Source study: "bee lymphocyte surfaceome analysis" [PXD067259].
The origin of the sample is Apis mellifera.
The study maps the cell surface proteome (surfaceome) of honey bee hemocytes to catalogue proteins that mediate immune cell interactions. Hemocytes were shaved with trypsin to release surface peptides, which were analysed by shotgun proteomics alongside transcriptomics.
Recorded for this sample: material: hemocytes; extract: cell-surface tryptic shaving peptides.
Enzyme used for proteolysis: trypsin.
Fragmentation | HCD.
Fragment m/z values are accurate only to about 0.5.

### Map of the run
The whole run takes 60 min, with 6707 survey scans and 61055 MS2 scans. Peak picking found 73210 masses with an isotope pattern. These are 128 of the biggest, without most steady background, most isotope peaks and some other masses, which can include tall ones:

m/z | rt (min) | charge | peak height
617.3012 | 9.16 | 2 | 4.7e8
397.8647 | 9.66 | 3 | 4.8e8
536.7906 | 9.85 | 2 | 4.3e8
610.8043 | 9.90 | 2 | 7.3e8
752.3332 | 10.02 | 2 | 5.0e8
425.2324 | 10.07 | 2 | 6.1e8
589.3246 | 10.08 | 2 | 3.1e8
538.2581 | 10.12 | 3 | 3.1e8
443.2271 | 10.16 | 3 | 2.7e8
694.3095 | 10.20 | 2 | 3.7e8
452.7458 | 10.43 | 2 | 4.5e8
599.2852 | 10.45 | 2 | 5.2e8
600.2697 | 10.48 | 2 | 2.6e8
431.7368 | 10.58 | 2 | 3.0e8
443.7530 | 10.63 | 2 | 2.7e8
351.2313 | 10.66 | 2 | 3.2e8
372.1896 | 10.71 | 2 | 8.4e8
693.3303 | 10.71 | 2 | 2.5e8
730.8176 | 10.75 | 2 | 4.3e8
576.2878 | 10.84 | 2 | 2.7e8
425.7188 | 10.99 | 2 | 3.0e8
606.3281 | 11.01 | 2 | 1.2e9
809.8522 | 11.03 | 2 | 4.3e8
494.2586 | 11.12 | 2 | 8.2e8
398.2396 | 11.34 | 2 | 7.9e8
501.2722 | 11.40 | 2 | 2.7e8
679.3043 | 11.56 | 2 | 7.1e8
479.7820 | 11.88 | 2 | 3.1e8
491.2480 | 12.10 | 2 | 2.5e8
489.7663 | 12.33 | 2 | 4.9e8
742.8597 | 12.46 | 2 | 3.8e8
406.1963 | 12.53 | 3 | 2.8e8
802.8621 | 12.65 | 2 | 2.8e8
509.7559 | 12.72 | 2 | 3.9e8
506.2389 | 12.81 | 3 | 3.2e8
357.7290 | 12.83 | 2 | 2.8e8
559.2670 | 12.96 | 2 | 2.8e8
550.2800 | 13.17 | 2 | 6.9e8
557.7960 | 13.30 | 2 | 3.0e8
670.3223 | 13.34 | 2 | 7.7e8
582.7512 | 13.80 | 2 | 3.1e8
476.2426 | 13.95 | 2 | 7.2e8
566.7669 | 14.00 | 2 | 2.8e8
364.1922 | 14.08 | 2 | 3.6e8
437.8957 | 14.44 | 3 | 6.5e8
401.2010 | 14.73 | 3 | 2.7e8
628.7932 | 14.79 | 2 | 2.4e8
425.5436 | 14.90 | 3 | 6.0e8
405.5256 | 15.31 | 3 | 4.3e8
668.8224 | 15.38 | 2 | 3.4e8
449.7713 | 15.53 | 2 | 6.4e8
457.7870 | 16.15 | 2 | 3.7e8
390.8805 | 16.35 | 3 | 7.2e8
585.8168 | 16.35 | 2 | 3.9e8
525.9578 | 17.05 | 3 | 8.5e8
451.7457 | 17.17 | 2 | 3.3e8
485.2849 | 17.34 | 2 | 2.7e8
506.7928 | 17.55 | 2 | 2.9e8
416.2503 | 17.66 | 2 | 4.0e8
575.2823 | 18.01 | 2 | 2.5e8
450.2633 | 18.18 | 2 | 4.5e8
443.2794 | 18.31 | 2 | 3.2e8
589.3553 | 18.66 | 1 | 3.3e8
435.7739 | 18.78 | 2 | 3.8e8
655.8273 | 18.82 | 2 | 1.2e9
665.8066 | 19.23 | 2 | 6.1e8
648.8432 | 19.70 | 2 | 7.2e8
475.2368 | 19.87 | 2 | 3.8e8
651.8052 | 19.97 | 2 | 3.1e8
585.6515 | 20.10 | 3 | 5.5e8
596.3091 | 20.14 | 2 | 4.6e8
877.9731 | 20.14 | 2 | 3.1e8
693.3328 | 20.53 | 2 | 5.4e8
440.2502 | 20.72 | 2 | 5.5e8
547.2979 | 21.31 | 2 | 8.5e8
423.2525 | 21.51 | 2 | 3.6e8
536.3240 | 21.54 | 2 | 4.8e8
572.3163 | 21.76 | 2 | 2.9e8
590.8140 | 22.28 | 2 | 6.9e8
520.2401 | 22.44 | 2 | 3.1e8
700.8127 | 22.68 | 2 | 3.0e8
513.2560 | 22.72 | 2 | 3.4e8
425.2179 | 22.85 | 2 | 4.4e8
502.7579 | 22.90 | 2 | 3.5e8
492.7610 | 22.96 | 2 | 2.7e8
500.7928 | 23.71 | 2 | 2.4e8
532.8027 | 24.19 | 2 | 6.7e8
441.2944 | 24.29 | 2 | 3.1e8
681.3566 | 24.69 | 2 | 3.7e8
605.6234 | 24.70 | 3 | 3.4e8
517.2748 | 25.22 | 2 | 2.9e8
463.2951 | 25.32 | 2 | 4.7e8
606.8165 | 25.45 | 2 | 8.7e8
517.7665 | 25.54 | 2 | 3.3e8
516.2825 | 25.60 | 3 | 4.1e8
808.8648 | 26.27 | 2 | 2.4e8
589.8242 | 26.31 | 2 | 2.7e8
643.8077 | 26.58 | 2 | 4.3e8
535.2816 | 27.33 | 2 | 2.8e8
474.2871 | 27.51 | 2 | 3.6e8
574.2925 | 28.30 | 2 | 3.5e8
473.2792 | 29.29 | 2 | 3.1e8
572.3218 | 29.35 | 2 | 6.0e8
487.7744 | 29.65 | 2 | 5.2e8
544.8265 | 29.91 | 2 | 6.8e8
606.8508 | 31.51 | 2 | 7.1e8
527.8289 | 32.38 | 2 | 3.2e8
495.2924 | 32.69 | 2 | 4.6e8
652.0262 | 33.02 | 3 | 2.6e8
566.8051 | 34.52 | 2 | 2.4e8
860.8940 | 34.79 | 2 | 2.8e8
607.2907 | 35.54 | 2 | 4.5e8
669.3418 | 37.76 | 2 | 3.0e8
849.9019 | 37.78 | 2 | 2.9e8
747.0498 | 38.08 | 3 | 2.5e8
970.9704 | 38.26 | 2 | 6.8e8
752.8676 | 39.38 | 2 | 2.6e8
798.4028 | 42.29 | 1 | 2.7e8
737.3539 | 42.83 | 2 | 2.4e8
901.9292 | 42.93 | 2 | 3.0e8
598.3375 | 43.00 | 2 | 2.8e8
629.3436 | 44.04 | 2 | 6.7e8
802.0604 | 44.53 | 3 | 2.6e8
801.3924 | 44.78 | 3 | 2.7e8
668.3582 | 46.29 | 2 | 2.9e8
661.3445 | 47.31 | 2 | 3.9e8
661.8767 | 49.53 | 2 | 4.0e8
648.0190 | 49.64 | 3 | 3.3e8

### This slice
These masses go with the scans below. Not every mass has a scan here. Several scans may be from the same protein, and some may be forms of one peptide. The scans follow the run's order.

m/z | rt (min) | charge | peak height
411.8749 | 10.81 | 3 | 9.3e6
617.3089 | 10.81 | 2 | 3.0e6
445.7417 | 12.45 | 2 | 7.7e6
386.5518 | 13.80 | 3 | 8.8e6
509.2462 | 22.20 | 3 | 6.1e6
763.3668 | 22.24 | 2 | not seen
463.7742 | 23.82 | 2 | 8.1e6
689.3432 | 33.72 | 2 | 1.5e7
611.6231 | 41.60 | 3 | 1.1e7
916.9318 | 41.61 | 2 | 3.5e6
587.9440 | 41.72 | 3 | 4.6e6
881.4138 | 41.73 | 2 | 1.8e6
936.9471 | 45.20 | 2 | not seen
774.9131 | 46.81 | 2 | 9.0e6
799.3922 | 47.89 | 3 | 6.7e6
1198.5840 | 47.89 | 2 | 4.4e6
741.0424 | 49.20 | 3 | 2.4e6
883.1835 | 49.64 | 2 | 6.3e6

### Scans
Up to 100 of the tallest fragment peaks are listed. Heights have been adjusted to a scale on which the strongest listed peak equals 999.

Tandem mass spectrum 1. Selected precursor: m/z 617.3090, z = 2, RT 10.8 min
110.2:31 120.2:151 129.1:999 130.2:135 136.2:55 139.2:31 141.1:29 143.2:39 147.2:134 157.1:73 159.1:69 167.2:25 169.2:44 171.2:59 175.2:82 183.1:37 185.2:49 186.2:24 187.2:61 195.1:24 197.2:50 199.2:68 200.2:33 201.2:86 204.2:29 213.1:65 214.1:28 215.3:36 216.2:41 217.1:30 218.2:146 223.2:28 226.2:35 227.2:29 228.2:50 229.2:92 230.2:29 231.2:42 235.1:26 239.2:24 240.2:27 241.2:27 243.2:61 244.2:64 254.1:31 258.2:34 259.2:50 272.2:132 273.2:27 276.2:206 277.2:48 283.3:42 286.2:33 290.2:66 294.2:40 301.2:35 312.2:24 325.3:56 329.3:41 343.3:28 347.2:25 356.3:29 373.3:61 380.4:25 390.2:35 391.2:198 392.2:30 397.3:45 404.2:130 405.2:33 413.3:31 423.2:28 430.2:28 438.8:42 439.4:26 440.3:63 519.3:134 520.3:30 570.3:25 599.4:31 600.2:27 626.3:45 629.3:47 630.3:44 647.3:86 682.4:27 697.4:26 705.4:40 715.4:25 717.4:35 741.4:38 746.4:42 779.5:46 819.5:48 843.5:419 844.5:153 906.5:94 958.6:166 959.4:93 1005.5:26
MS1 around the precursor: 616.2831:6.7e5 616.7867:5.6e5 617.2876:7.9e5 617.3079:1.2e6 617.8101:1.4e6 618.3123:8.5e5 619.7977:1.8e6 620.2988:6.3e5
Peptide candidates:
#1 FKDPVQDGEAK | secure, 99%
From: H(+)-transporting two-sector ATPase (551093, A0A7M7II03)
Fragment assignments:
- y1-18, 129.1
- y8, 843.5
- b2, 276.2
- b3, 391.2
- y9, 958.6
- y8 13C, 844.5
- y2, 218.2
- y5, 519.3
- y1, 147.2
- y4, 404.2
- y9 13C, 959.4
- y6, 647.3
- y2-17, 201.2
- b3-18, 373.3
- b2-17, 259.2
- y6-18, 629.3
- y7, 746.4
- b2-18, 258.2
- y4 13C, 405.2
- b3 13C, 392.2
- y5 13C, 520.3
- b6-18, 697.4
- y3, 347.2
- b5-17, 570.3
- b6, 715.4

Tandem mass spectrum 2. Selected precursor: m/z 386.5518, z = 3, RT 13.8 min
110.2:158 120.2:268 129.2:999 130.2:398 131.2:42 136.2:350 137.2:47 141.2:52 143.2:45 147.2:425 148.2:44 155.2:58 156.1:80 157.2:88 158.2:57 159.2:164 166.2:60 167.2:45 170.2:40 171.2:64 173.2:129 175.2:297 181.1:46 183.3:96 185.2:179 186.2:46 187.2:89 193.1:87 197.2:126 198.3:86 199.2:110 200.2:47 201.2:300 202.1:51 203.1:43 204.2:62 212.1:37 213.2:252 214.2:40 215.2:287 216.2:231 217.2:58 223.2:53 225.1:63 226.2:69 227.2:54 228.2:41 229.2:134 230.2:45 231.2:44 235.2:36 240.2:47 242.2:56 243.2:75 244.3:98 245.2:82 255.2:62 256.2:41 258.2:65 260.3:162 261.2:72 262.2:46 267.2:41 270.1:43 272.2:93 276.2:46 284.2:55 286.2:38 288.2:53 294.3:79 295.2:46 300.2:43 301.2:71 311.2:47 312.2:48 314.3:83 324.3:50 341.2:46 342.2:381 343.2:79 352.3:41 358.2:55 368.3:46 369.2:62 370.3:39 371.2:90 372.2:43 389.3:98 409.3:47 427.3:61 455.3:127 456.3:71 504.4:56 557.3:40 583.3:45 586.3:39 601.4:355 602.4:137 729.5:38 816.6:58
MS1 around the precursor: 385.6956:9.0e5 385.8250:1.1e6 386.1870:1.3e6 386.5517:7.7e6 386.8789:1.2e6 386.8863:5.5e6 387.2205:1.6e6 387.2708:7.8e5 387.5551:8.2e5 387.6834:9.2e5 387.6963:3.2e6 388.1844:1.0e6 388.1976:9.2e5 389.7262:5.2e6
Peptide candidates:
#1 VELSKPDELK | secure, 99%
From: Glycine cleavage system H protein (LOC113219111, A0A7M7MR14)
Fragment assignments:
- y1-18, 129.2
- y1, 147.2
- b3, 342.2
- y5, 601.4
- a2, 201.2
- b4^2, 215.2
- y2, 260.3
- y5 13C, 602.4
- b2, 229.2
- y3, 389.3
- y3-18, 371.2
- a3, 314.3
- y5^2, 301.2
- y7, 816.6
- y4, 504.4
- b3-18, 324.3
- b5, 557.3
- y6, 729.5

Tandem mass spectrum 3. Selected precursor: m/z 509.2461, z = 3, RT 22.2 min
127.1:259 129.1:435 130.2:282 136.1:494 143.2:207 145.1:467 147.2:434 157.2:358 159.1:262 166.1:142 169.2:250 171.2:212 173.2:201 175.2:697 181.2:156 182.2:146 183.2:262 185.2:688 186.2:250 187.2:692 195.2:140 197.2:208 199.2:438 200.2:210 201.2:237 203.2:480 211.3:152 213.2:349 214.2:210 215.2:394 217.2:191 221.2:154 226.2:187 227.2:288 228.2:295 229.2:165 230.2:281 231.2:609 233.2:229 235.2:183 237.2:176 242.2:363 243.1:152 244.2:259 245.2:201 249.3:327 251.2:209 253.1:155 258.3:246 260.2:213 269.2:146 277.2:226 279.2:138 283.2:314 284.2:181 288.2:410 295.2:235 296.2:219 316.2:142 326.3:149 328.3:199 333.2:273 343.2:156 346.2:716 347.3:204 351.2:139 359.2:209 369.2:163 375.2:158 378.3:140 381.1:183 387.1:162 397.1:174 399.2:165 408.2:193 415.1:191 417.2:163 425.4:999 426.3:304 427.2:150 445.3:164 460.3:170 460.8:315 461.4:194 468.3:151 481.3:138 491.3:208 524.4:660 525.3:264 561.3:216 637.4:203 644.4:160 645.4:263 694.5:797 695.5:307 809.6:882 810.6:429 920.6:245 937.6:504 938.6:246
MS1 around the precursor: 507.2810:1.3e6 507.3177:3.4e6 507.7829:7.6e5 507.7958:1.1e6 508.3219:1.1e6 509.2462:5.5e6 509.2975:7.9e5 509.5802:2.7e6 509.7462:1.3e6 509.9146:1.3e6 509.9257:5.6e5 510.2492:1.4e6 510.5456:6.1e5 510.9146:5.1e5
Peptide candidates:
#1 GSDDDVQDGLVHIR | secure, 99%
From: Eukaryotic translation initiation factor eIF1 (LOC102654691, A0A7M7GT15)
Fragment assignments:
- y3, 425.4
- y7, 809.6
- y6, 694.5
- y1, 175.2
- y4, 524.4
- y8, 937.6
- b2, 145.1
- y7 13C, 810.6
- y2, 288.2
- b3-18, 242.2
- y1-18, 157.2
- y3^2, 213.2
- y6 13C, 695.5
- y3 13C, 426.3
- y4 13C, 525.3
- b2-18, 127.1
- y8 13C, 938.6
- a6, 561.3
- b3, 260.2
- b7^2, 359.2
- y5, 637.4
- b9^2, 445.3
- b4, 375.2

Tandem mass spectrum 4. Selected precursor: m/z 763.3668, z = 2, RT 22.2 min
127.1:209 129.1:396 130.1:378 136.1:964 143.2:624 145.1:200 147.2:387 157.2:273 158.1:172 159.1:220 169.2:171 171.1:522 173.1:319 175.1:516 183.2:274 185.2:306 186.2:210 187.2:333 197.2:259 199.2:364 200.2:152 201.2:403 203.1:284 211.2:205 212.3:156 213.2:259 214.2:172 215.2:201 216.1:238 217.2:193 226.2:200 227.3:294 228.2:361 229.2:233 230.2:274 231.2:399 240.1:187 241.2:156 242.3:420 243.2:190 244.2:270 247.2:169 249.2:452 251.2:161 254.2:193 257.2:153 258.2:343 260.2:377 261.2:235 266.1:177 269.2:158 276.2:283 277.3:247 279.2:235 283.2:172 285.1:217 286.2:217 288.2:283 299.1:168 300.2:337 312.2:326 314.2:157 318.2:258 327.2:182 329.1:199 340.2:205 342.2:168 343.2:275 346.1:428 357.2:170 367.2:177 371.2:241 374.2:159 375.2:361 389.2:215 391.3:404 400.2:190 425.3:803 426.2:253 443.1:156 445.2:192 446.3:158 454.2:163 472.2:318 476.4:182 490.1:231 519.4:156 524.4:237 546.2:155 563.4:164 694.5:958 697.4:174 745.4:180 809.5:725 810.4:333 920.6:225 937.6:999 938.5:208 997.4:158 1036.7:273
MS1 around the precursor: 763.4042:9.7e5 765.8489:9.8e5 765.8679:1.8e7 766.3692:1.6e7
Same neutral mass as scan 3, at another charge and at about the same time. Shared peaks include that scan's b4, y1, y2, y3, y4, y6, y7 and y8.
Peptide candidates:
#1 GSDDDVQDGLVHIR | secure, 99%
From: Eukaryotic translation initiation factor eIF1 (LOC102654691, A0A7M7GT15)
Fragment assignments:
- y8, 937.6
- y6, 694.5
- y3, 425.3
- y7, 809.5
- y1, 175.1
- b3, 260.2
- b4, 375.2
- y7 13C, 810.4
- b5-18, 472.2
- y2, 288.2
- y9, 1036.7
- y3 13C, 426.2
- y4, 524.4
- b5, 490.1
- y8-17, 920.6
- b2-18, 127.1
- y8 13C, 938.5
- b2, 145.1
- b4-18, 357.2

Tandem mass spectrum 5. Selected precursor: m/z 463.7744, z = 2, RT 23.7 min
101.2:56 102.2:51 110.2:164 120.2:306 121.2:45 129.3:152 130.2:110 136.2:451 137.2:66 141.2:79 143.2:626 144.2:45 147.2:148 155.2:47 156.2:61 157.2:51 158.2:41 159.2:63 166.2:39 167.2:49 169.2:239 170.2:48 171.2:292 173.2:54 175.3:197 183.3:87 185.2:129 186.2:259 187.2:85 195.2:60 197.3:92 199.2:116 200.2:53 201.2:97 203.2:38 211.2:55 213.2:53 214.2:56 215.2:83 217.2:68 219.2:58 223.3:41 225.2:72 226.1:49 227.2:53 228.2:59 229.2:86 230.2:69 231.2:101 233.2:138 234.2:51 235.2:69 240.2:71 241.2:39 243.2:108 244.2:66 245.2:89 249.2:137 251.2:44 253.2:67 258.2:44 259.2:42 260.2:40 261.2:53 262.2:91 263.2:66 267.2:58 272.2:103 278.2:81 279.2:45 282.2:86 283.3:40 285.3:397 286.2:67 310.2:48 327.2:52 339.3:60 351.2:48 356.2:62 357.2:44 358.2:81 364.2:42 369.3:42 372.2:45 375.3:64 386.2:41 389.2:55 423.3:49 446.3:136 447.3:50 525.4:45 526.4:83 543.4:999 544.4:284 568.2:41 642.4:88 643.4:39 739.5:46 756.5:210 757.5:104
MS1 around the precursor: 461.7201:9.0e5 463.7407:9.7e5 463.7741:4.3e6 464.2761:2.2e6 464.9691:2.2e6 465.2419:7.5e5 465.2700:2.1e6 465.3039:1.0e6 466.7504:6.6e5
Peptide candidates:
#1 GINVPALSR | secure, 99%
From: H(+)-transporting two-sector ATPase (551093, A0A7M7II03)
Fragment assignments:
- y5, 543.4
- a2, 143.2
- b3, 285.3
- b2, 171.2
- y5 13C, 544.4
- y7, 756.5
- y1, 175.3
- y4, 446.3
- y7 13C, 757.5
- y5^2, 272.2
- y2, 262.2
- y2-17, 245.2
- y6, 642.4
- y5-17, 526.4
- y3, 375.3
- b3-18, 267.2
- y4 13C, 447.3
- y7-17, 739.5
- y5-18, 525.4
- y6 13C, 643.4

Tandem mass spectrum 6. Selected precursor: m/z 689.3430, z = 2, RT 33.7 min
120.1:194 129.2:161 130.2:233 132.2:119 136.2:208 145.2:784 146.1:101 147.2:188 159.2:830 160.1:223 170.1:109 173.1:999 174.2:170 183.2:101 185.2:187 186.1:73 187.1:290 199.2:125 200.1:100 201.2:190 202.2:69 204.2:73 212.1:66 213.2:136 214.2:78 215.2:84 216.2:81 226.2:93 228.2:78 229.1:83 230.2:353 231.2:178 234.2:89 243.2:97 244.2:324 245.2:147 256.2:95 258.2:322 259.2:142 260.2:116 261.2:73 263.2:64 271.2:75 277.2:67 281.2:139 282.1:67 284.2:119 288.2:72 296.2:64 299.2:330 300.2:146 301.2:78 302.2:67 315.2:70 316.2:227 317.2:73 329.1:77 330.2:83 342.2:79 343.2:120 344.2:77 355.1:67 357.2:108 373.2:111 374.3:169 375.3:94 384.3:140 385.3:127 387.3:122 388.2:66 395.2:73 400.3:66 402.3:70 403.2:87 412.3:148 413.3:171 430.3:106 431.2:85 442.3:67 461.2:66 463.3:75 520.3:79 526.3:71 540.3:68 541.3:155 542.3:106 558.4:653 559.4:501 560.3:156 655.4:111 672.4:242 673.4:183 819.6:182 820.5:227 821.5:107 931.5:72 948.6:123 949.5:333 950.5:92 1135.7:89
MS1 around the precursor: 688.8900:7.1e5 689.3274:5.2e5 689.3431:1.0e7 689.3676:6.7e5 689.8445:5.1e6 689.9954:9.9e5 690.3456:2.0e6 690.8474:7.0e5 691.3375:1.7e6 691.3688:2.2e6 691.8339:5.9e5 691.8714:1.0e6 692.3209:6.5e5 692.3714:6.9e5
Peptide candidates:
#1 TAAWEFNPSNIK | secure, 99%
From: H(+)-transporting two-sector ATPase (551093, A0A7M7II03)
Fragment assignments:
- b2, 173.1
- imm. W, 159.2
- a2, 145.2
- y5, 558.4
- b3, 244.2
- y6, 672.4
- y1-17, 130.2
- b7, 820.5
- imm. F, 120.1
- y1, 147.2
- y7, 819.6
- y3, 374.3
- y1-18, 129.2
- b5-18 or y5-17, 541.3
- b4-18, 412.3
- y8, 948.6
- y6-17, 655.4
- y3-17, 357.2
- b7 13C, 821.5
- b4, 430.3
- y2-17, 243.2
- b3-18, 226.2
- y8-17, 931.5
- a4, 402.3
- y5-18, 540.3
- y4, 461.2

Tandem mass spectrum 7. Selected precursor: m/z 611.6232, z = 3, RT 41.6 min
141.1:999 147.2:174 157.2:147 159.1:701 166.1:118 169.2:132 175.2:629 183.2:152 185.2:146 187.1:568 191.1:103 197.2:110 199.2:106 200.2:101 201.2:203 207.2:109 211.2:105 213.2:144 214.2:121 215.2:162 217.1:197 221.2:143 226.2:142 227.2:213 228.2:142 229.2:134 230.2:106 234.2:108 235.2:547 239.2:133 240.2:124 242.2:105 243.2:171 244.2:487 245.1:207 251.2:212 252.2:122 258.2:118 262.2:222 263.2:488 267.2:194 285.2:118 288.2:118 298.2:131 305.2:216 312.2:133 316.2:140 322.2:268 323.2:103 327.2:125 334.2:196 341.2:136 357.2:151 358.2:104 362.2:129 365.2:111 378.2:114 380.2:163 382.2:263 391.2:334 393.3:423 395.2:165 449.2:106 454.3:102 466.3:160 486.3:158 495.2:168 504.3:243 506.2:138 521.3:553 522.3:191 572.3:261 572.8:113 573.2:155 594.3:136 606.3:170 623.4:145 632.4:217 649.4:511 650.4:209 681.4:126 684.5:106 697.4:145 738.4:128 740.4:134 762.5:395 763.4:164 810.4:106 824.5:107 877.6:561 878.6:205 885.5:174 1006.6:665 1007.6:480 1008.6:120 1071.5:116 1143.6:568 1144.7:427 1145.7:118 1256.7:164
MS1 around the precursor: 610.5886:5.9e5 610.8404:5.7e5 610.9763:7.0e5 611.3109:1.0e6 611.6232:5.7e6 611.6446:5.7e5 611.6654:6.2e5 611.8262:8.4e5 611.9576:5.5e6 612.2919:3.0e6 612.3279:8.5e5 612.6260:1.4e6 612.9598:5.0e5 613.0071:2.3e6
Peptide candidates:
#1 ADFDQLHEDIQQAFR | secure, 99%
From: H(+)-transporting two-sector ATPase (551093, A0A7M7II03)
Fragment assignments:
- a2, 159.1
- y8, 1006.6
- y1, 175.2
- b2, 187.1
- y9, 1143.6
- y7, 877.6
- y4, 521.3
- y5, 649.4
- y8 13C, 1007.6
- y9 13C, 1144.7
- y3, 393.3
- y6, 762.5
- y2, 322.2
- y9^2, 572.3
- y5-17, 632.4
- y2-17, 305.2
- y5 13C, 650.4
- y7 13C, 878.6
- b3, 334.2
- y4 13C, 522.3
- y6 13C, 763.4
- y10, 1256.7
- y1-18, 157.2
- b3-18, 316.2
- b9, 1071.5
- y3^2, 197.2
- b4, 449.2

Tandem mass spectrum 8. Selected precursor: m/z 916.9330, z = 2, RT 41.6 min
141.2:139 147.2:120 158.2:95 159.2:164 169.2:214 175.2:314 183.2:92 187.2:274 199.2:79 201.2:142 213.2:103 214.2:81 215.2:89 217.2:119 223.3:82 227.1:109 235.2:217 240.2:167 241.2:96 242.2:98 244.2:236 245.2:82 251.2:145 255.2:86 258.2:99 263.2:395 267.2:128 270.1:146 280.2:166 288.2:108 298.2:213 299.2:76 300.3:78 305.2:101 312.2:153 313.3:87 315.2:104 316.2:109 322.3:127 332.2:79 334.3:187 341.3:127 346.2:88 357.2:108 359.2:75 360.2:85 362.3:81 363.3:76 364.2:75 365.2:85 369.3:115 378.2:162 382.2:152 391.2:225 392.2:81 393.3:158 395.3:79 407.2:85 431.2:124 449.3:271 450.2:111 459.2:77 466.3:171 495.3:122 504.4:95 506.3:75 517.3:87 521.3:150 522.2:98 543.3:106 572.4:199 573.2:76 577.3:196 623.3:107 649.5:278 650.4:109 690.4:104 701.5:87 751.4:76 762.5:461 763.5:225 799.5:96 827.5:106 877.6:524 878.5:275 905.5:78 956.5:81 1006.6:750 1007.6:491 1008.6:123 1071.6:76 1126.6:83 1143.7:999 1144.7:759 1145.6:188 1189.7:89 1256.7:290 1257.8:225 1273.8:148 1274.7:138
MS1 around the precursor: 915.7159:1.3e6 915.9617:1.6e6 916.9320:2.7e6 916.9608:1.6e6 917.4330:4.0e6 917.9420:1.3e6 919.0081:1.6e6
Same neutral mass as scan 7, in a different charge state and at about the same time. Shared peaks include scan 7's y4, y5, y6, y7, y8, y9, y9^2 and y10.
Peptide candidates:
#1 ADFDQLHEDIQQAFR | secure, 99%
From: H(+)-transporting two-sector ATPase (551093, A0A7M7II03)
Fragment assignments:
- y9, 1143.7
- y9 13C, 1144.7
- y8, 1006.6
- y7, 877.6
- y8 13C, 1007.6
- y6, 762.5
- y1, 175.2
- y10, 1256.7
- y5, 649.5
- y7 13C, 878.5
- b2, 187.2
- b4, 449.3
- y6 13C, 763.5
- y10 13C, 1257.8
- b2-18, 169.2
- y9^2, 572.4
- b5, 577.3
- b3, 334.3
- a2, 159.2
- y3, 393.3
- y4, 521.3
- y2, 322.3
- b4-18, 431.2
- b4 13C, 450.2
- b3-18, 316.2
- y5 13C, 650.4
- b7, 827.5
- b6, 690.4
- y2-17, 305.2
- y1-17, 158.2
- y9-17, 1126.6
- b8, 956.5
- b9, 1071.6

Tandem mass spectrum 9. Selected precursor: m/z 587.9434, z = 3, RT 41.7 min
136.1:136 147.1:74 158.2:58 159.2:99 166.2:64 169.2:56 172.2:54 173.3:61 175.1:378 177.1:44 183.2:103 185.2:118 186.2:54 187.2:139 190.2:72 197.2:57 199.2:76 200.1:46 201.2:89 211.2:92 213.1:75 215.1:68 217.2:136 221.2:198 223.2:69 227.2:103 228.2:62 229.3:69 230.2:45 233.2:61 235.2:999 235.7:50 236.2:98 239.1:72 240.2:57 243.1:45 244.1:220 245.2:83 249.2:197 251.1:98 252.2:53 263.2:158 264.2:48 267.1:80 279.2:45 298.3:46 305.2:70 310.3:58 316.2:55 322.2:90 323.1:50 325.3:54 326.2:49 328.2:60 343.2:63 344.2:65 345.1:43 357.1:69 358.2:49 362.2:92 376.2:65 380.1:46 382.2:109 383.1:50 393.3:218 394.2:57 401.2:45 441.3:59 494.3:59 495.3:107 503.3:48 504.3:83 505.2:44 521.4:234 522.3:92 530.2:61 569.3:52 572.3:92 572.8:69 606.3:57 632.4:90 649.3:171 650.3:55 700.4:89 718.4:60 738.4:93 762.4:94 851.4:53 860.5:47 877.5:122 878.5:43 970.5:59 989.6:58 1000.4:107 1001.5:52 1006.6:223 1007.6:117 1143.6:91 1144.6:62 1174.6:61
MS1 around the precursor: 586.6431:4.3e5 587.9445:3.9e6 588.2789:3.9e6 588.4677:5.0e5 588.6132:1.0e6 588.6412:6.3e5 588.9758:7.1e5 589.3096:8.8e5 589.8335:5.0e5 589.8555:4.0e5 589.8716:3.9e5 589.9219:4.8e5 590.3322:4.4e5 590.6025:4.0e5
Relative to scan 7, the neutral mass is about 71.04 Da lighter. Shared peaks include that scan's y3, y4, y5, y6, y7, y8, y9 and y9^2. Shifted by that mass: scan 7's b3 to 263.2 (b2 here), b9 to 1000.4 (b8 here).
Peptide candidates:
#1 DFDQLHEDIQQAFR | secure, 99%
From: H(+)-transporting two-sector ATPase (551093, A0A7M7II03)
Fragment assignments:
- a2, 235.2
- y1, 175.1
- y4, 521.4
- y8, 1006.6
- y3, 393.3
- y5, 649.3
- b2, 263.2
- y7, 877.5
- y8 13C, 1007.6
- y9^3 or y6^2, 382.2
- b8, 1000.4
- y6, 762.4
- b6-18, 738.4
- y9^2, 572.3
- y4 13C, 522.3
- y9, 1143.6
- y2, 322.2
- y5-17, 632.4
- y2-17, 305.2
- y9 13C, 1144.6
- y3 13C, 394.2
- y5 13C, 650.3
- b8 13C, 1001.5
- y4-18, 503.3
- y7 13C, 878.5

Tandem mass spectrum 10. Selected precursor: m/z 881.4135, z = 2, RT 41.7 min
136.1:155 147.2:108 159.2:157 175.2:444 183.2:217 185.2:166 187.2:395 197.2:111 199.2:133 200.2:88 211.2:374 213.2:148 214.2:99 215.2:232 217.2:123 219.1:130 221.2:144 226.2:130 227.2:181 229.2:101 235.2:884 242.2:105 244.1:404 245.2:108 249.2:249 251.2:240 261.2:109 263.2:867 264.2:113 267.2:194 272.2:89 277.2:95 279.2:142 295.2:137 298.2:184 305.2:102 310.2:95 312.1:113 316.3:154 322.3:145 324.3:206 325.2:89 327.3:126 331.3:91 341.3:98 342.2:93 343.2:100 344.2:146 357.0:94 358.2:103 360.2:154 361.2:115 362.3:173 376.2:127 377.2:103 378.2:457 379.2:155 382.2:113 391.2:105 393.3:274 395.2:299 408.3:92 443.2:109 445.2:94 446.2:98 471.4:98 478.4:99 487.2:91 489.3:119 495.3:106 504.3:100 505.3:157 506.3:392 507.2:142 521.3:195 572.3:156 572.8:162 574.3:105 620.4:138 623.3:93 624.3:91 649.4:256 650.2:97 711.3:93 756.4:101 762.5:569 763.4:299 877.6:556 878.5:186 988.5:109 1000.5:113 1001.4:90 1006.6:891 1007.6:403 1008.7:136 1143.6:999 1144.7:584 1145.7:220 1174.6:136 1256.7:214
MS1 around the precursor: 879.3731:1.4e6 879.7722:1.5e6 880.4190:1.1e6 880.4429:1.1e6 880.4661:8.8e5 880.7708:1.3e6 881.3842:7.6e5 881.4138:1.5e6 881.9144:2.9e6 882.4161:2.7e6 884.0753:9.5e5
Same neutral mass as scan 9, at another charge and at about the same time. Recurring here: that scan's y2, y3, y4, y5, y6, y7, y8 and y9.
Peptide candidates:
#1 DFDQLHEDIQQAFR | secure, 99%
From: H(+)-transporting two-sector ATPase (551093, A0A7M7II03)
Fragment assignments:
- y9, 1143.6
- y8, 1006.6
- a2, 235.2
- b2, 263.2
- y9 13C, 1144.7
- y6, 762.5
- y7, 877.6
- b3, 378.2
- y1, 175.2
- y8 13C, 1007.6
- b4, 506.3
- y6 13C, 763.4
- y3, 393.3
- y5, 649.4
- y10, 1256.7
- y4, 521.3
- y7 13C, 878.5
- b3 13C, 379.2
- b3-18, 360.2
- y2, 322.3
- b4 13C, 507.2
- b4-17, 489.3
- b8, 1000.5
- y8-18, 988.5
- b6, 756.4
- a4, 478.4
- y5 13C, 650.2
- b8 13C, 1001.4

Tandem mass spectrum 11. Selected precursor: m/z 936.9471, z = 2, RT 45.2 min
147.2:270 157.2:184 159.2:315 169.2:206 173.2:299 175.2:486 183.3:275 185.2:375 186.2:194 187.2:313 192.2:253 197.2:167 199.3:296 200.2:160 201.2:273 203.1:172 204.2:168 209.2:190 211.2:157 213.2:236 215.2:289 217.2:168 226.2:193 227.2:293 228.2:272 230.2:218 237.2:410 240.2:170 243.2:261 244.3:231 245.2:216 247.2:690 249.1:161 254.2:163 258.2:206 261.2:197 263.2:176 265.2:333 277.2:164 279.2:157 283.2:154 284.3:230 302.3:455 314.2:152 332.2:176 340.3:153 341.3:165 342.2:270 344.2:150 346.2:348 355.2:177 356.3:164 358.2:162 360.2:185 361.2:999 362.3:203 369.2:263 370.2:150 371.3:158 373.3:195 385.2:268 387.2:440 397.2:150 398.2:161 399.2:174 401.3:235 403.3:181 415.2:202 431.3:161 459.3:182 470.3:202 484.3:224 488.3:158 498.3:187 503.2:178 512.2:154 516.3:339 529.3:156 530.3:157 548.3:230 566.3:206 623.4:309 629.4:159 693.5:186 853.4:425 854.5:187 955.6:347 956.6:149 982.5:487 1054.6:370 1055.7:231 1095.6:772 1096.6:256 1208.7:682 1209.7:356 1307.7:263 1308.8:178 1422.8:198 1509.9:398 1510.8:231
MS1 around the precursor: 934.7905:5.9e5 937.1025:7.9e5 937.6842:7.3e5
Peptide candidates:
#1 YTVSDVILETEFDGER | secure, 99%
From: H(+)-transporting two-sector ATPase (551093, A0A7M7II03)
Fragment assignments:
- y3, 361.2
- y9, 1095.6
- b2-18, 247.2
- y10, 1208.7
- y8, 982.5
- y1, 175.2
- y7, 853.4
- a2, 237.2
- y13, 1509.9
- y10 13C, 1209.7
- b3-18, 346.2
- b2, 265.2
- y5, 623.4
- y11, 1307.7
- y9 13C, 1096.6
- y13 13C, 1510.8
- b5-18, 548.3
- b5, 566.3
- y3 13C, 362.3
- y12, 1422.8
- y7 13C, 854.5
- y1-18, 157.2
- y4-17, 459.3
- y11 13C, 1308.8
- y3-17, 344.2

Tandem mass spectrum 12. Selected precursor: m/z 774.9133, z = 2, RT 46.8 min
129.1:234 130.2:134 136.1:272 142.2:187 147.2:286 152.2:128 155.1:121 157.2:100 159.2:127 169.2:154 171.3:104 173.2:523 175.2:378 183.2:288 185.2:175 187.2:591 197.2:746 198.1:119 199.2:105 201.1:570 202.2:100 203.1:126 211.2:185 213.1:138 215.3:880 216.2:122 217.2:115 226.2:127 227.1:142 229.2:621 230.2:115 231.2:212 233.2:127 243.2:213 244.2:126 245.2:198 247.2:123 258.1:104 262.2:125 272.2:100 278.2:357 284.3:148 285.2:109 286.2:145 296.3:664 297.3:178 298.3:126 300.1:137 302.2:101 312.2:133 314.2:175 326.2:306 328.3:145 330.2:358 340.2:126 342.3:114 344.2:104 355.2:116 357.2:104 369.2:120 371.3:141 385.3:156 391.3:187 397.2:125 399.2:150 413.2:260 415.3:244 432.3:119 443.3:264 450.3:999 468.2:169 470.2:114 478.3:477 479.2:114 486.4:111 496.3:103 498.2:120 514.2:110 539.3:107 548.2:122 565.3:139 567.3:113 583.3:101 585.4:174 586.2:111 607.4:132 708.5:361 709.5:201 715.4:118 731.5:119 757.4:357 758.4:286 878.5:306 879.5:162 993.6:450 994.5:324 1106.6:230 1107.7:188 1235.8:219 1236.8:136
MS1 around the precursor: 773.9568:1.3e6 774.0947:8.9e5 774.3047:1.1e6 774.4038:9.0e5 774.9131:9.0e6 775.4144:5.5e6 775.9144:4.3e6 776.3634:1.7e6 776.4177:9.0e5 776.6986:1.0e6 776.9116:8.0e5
Peptide candidates:
#1 LTVEIDGITESIMK | secure, 99%
From: H(+)-transporting two-sector ATPase (551093, A0A7M7II03)
Fragment assignments:
- b2, 215.3
- b2-18, 197.2
- b3-18, 296.3
- a2, 187.2
- y4, 478.3
- y9, 993.6
- y6, 708.5
- y2, 278.2
- y9 13C, 994.5
- y8, 878.5
- y1, 147.2
- b4, 443.3
- a4, 415.3
- y1-18, 129.1
- y10, 1106.6
- y11, 1235.8
- y6 13C, 709.5
- y10 13C, 1107.7
- y3, 391.3
- b3, 314.2
- y8 13C, 879.5
- a3, 286.2
- y11 13C, 1236.8
- y5, 607.4
- y4 13C, 479.2

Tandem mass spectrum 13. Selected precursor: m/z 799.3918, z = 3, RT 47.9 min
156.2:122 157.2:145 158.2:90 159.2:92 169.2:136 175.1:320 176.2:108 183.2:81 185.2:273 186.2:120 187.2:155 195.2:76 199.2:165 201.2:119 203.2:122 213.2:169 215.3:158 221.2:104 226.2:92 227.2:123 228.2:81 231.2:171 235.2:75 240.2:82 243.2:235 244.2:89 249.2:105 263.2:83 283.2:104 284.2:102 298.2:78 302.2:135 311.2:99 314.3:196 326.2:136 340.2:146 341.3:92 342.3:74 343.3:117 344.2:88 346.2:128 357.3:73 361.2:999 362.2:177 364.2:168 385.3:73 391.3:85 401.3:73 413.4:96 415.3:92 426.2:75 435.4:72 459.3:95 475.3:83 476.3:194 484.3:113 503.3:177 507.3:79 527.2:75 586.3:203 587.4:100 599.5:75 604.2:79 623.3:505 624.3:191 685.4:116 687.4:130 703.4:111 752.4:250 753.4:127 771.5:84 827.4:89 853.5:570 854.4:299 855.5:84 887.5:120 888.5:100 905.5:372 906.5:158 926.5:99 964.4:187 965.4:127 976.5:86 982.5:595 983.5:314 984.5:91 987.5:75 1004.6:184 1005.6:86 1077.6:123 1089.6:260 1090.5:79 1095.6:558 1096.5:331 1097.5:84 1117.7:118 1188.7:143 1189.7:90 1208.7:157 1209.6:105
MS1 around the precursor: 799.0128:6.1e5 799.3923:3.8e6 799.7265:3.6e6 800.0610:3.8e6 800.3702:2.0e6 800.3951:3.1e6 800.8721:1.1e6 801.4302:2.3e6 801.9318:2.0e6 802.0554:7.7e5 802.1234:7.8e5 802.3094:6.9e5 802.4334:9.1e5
Relative to scan 11, this peptide measures about 523.27 Da heavier. The peaks in common include scan 11's y1, y3, y5, y7, y8, y9 and y10. Shifted by that mass: scan 11's b5 to 1089.6 (b11 here).
Peptide candidates:
#1 IAPAGNYTVSDVILETEFDGER | secure, 99%
From: H(+)-transporting two-sector ATPase (551093, A0A7M7II03)
Fragment assignments:
- y3, 361.2
- y8, 982.5
- y7, 853.5
- y9, 1095.6
- y5, 623.3
- y9 13C, 1096.5
- y1, 175.1
- y8 13C, 983.5
- y7 13C, 854.4
- b2, 185.2
- b11, 1089.6
- y6, 752.4
- y4, 476.3
- y5 13C, 624.3
- y8-18, 964.4
- y3 13C, 362.2
- y10, 1208.7
- a2 or y1-18, 157.2
- b12, 1188.7
- b7, 687.4
- y6 13C, 753.4
- y9-18, 1077.6
- b9 or b17^2, 887.5
- y3-18, 343.3
- y10 13C, 1209.6
- y4-17, 459.3
- b12 13C, 1189.7
- b8-17, 771.5
- b6-17, 507.3
- b11 13C, 1090.5

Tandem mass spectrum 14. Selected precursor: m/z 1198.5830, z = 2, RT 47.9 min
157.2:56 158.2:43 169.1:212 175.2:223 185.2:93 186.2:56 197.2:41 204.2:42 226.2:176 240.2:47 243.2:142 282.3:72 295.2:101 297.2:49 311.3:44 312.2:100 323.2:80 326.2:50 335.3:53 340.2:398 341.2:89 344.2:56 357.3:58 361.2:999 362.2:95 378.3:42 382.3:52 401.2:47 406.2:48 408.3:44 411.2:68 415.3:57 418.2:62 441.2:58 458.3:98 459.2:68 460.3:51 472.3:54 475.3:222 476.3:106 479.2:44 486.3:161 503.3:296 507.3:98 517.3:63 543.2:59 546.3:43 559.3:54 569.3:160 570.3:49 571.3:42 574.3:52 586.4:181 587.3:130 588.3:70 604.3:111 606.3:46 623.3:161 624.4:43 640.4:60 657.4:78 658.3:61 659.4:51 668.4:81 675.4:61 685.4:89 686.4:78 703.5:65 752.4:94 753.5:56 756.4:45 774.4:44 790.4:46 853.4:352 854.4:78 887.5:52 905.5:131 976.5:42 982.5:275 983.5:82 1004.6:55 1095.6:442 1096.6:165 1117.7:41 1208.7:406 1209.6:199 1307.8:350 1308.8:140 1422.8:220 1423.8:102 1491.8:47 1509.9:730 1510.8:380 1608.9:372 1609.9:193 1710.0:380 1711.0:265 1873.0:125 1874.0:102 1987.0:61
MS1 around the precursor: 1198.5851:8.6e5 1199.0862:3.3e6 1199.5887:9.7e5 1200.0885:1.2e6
The same neutral mass as scan 13, in a different charge state and at about the same time. Shared peaks include scan 13's y3, y4, y5, y6, y7, y8, y9 and y10.
Peptide candidates:
#1 IAPAGNYTVSDVILETEFDGER | secure, 99%
From: H(+)-transporting two-sector ATPase (551093, A0A7M7II03)
Fragment assignments:
- y3, 361.2
- y13, 1509.9
- y9, 1095.6
- y10, 1208.7
- y15, 1710.0
- y13 13C, 1510.8
- y14, 1608.9
- y7, 853.4
- y11, 1307.8
- y8, 982.5
- y15 13C, 1711.0
- y1, 175.2
- y12, 1422.8
- y10 13C, 1209.6
- y14 13C, 1609.9
- y9 13C, 1096.6
- y5, 623.3
- y11 13C, 1308.8
- y16, 1873.0
- y4, 476.3
- y16 13C, 1874.0
- y12 13C, 1423.8
- b6-17, 507.3
- y4-18, 458.3
- y3 13C, 362.2
- y6, 752.4
- b2, 185.2
- y8 13C, 983.5
- y7 13C, 854.4
- b3, 282.3
- y17, 1987.0
- y6 13C, 753.5
- y3-17, 344.2
- b4-18, 335.3
- b9, 887.5
- a5, 382.3
- y13-18, 1491.8
- y5-17, 606.3
- y5 13C, 624.4

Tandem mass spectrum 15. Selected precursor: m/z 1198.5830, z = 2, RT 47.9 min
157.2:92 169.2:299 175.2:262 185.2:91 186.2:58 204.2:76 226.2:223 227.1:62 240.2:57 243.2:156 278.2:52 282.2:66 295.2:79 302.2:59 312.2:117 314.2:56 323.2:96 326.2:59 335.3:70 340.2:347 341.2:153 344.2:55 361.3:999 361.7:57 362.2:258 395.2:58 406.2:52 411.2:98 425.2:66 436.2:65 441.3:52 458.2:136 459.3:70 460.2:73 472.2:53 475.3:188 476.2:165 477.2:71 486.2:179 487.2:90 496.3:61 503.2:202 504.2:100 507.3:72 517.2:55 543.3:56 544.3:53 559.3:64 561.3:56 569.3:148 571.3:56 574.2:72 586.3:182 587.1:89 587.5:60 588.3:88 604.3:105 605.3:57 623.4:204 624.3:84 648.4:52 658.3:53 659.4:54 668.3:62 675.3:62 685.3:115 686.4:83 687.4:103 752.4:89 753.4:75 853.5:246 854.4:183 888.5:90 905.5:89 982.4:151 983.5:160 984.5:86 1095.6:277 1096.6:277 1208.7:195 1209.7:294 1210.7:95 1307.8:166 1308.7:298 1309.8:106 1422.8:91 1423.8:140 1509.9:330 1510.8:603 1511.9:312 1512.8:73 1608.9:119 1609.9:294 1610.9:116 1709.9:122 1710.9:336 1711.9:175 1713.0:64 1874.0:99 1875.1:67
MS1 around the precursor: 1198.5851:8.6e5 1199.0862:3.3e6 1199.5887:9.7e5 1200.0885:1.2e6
Same precursor as scan 14 and at about the same time. Shared peaks include that scan's y8, y9, y10, y11, y12, y13, y14 and y15.
Peptide candidates:
#1 IAPAGNYTVSDVILETEFDGER | secure, 99%
From: H(+)-transporting two-sector ATPase (551093, A0A7M7II03)
Fragment assignments:
- y3, 361.3
- y13, 1509.9
- y9, 1095.6
- y1, 175.2
- y7, 853.5
- y5, 623.4
- y10, 1208.7
- y11, 1307.8
- y8, 982.4
- y4-18, 458.2
- y15, 1709.9
- y14, 1608.9
- b7, 687.4
- y1-18 or a2, 157.2
- y12, 1422.8
- b2, 185.2
- y6, 752.4
- y5 13C, 624.3
- b6-17, 507.3
- b4-18, 335.3
- b3, 282.2
- a6, 496.3
- y3-17, 344.2
- a7, 659.4

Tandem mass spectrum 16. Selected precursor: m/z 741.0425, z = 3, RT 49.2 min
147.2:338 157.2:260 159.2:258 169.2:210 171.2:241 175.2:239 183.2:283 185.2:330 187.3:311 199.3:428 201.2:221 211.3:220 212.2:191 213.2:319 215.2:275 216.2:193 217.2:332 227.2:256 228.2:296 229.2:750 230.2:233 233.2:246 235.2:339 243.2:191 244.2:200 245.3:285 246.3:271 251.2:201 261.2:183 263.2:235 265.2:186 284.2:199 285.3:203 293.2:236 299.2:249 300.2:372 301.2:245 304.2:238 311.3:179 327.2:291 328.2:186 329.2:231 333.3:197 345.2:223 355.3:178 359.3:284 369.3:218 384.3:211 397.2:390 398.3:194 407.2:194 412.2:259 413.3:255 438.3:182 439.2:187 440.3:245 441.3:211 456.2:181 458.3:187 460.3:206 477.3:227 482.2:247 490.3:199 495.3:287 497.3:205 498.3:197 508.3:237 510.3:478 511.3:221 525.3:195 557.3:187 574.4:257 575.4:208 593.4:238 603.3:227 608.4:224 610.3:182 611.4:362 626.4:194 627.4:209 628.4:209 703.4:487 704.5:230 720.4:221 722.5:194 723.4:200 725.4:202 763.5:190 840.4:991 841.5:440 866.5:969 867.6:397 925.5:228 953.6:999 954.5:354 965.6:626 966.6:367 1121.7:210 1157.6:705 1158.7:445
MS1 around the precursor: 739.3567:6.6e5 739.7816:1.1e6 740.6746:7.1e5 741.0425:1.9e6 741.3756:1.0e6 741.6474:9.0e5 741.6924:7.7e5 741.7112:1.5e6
Peptide candidates:
#1 N(deam)GSHITGGDLFGVVYENTLVK | probable, 95%
From: H(+)-transporting two-sector ATPase (551093, A0A7M7II03)
Fragment assignments:
- b10, 953.6
- b9, 840.4
- y7, 866.5
- b12, 1157.6
- y8, 965.6
- y6, 703.4
- b5, 510.3
- b12 13C, 1158.7
- b9 13C, 841.5
- b4^2, 199.3
- y7 13C, 867.6
- b4, 397.2
- y8 13C, 966.6
- b6, 611.4
- b10 13C, 954.5
- y1, 147.2
- y2-18, 228.2
- y3, 359.3
- y2, 246.3
- y5, 574.4
- b6-18, 593.4
- y6 13C, 704.5
- b10^2, 477.3
- b5 13C, 511.3
- y10, 1121.7
- y4, 460.3
- b8, 725.4
- b3-17, 243.2

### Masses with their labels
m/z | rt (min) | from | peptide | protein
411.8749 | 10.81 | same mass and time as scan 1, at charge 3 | FKDPVQDGEAK | H(+)-transporting two-sector ATPase (A0A7M7II03)
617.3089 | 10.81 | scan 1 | FKDPVQDGEAK | H(+)-transporting two-sector ATPase (A0A7M7II03)
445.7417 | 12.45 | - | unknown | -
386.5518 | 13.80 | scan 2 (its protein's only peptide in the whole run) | VELSKPDELK | Glycine cleavage system H protein (A0A7M7MR14) (rests on one peptide)
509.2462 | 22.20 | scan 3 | GSDDDVQDGLVHIR | Eukaryotic translation initiation factor eIF1 (A0A7M7GT15)
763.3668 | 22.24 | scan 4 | GSDDDVQDGLVHIR | Eukaryotic translation initiation factor eIF1 (A0A7M7GT15)
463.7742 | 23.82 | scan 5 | GINVPALSR | H(+)-transporting two-sector ATPase (A0A7M7II03)
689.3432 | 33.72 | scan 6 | TAAWEFNPSNIK | H(+)-transporting two-sector ATPase (A0A7M7II03)
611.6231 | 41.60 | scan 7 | ADFDQLHEDIQQAFR | H(+)-transporting two-sector ATPase (A0A7M7II03)
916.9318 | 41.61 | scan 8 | ADFDQLHEDIQQAFR | H(+)-transporting two-sector ATPase (A0A7M7II03)
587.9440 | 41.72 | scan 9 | DFDQLHEDIQQAFR | H(+)-transporting two-sector ATPase (A0A7M7II03)
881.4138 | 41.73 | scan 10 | DFDQLHEDIQQAFR | H(+)-transporting two-sector ATPase (A0A7M7II03)
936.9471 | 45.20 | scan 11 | YTVSDVILETEFDGER | H(+)-transporting two-sector ATPase (A0A7M7II03)
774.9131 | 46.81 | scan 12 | LTVEIDGITESIMK | H(+)-transporting two-sector ATPase (A0A7M7II03)
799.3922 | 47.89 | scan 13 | IAPAGNYTVSDVILETEFDGER | H(+)-transporting two-sector ATPase (A0A7M7II03)
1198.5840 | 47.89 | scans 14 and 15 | IAPAGNYTVSDVILETEFDGER | H(+)-transporting two-sector ATPase (A0A7M7II03)
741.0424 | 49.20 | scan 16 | N(deam)GSHITGGDLFGVVYENTLVK | H(+)-transporting two-sector ATPase (A0A7M7II03)
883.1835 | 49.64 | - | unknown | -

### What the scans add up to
- Scans 1, 5, 6, 7, 8, 9, 10, 11, 12, 13, 14, 15 and 16: 9 peptides of H(+)-transporting two-sector ATPase (551093, A0A7M7II03). These scans cover residues 121-162, 178-199, 293-306, 585-595 and 598-612 of its 616 residues.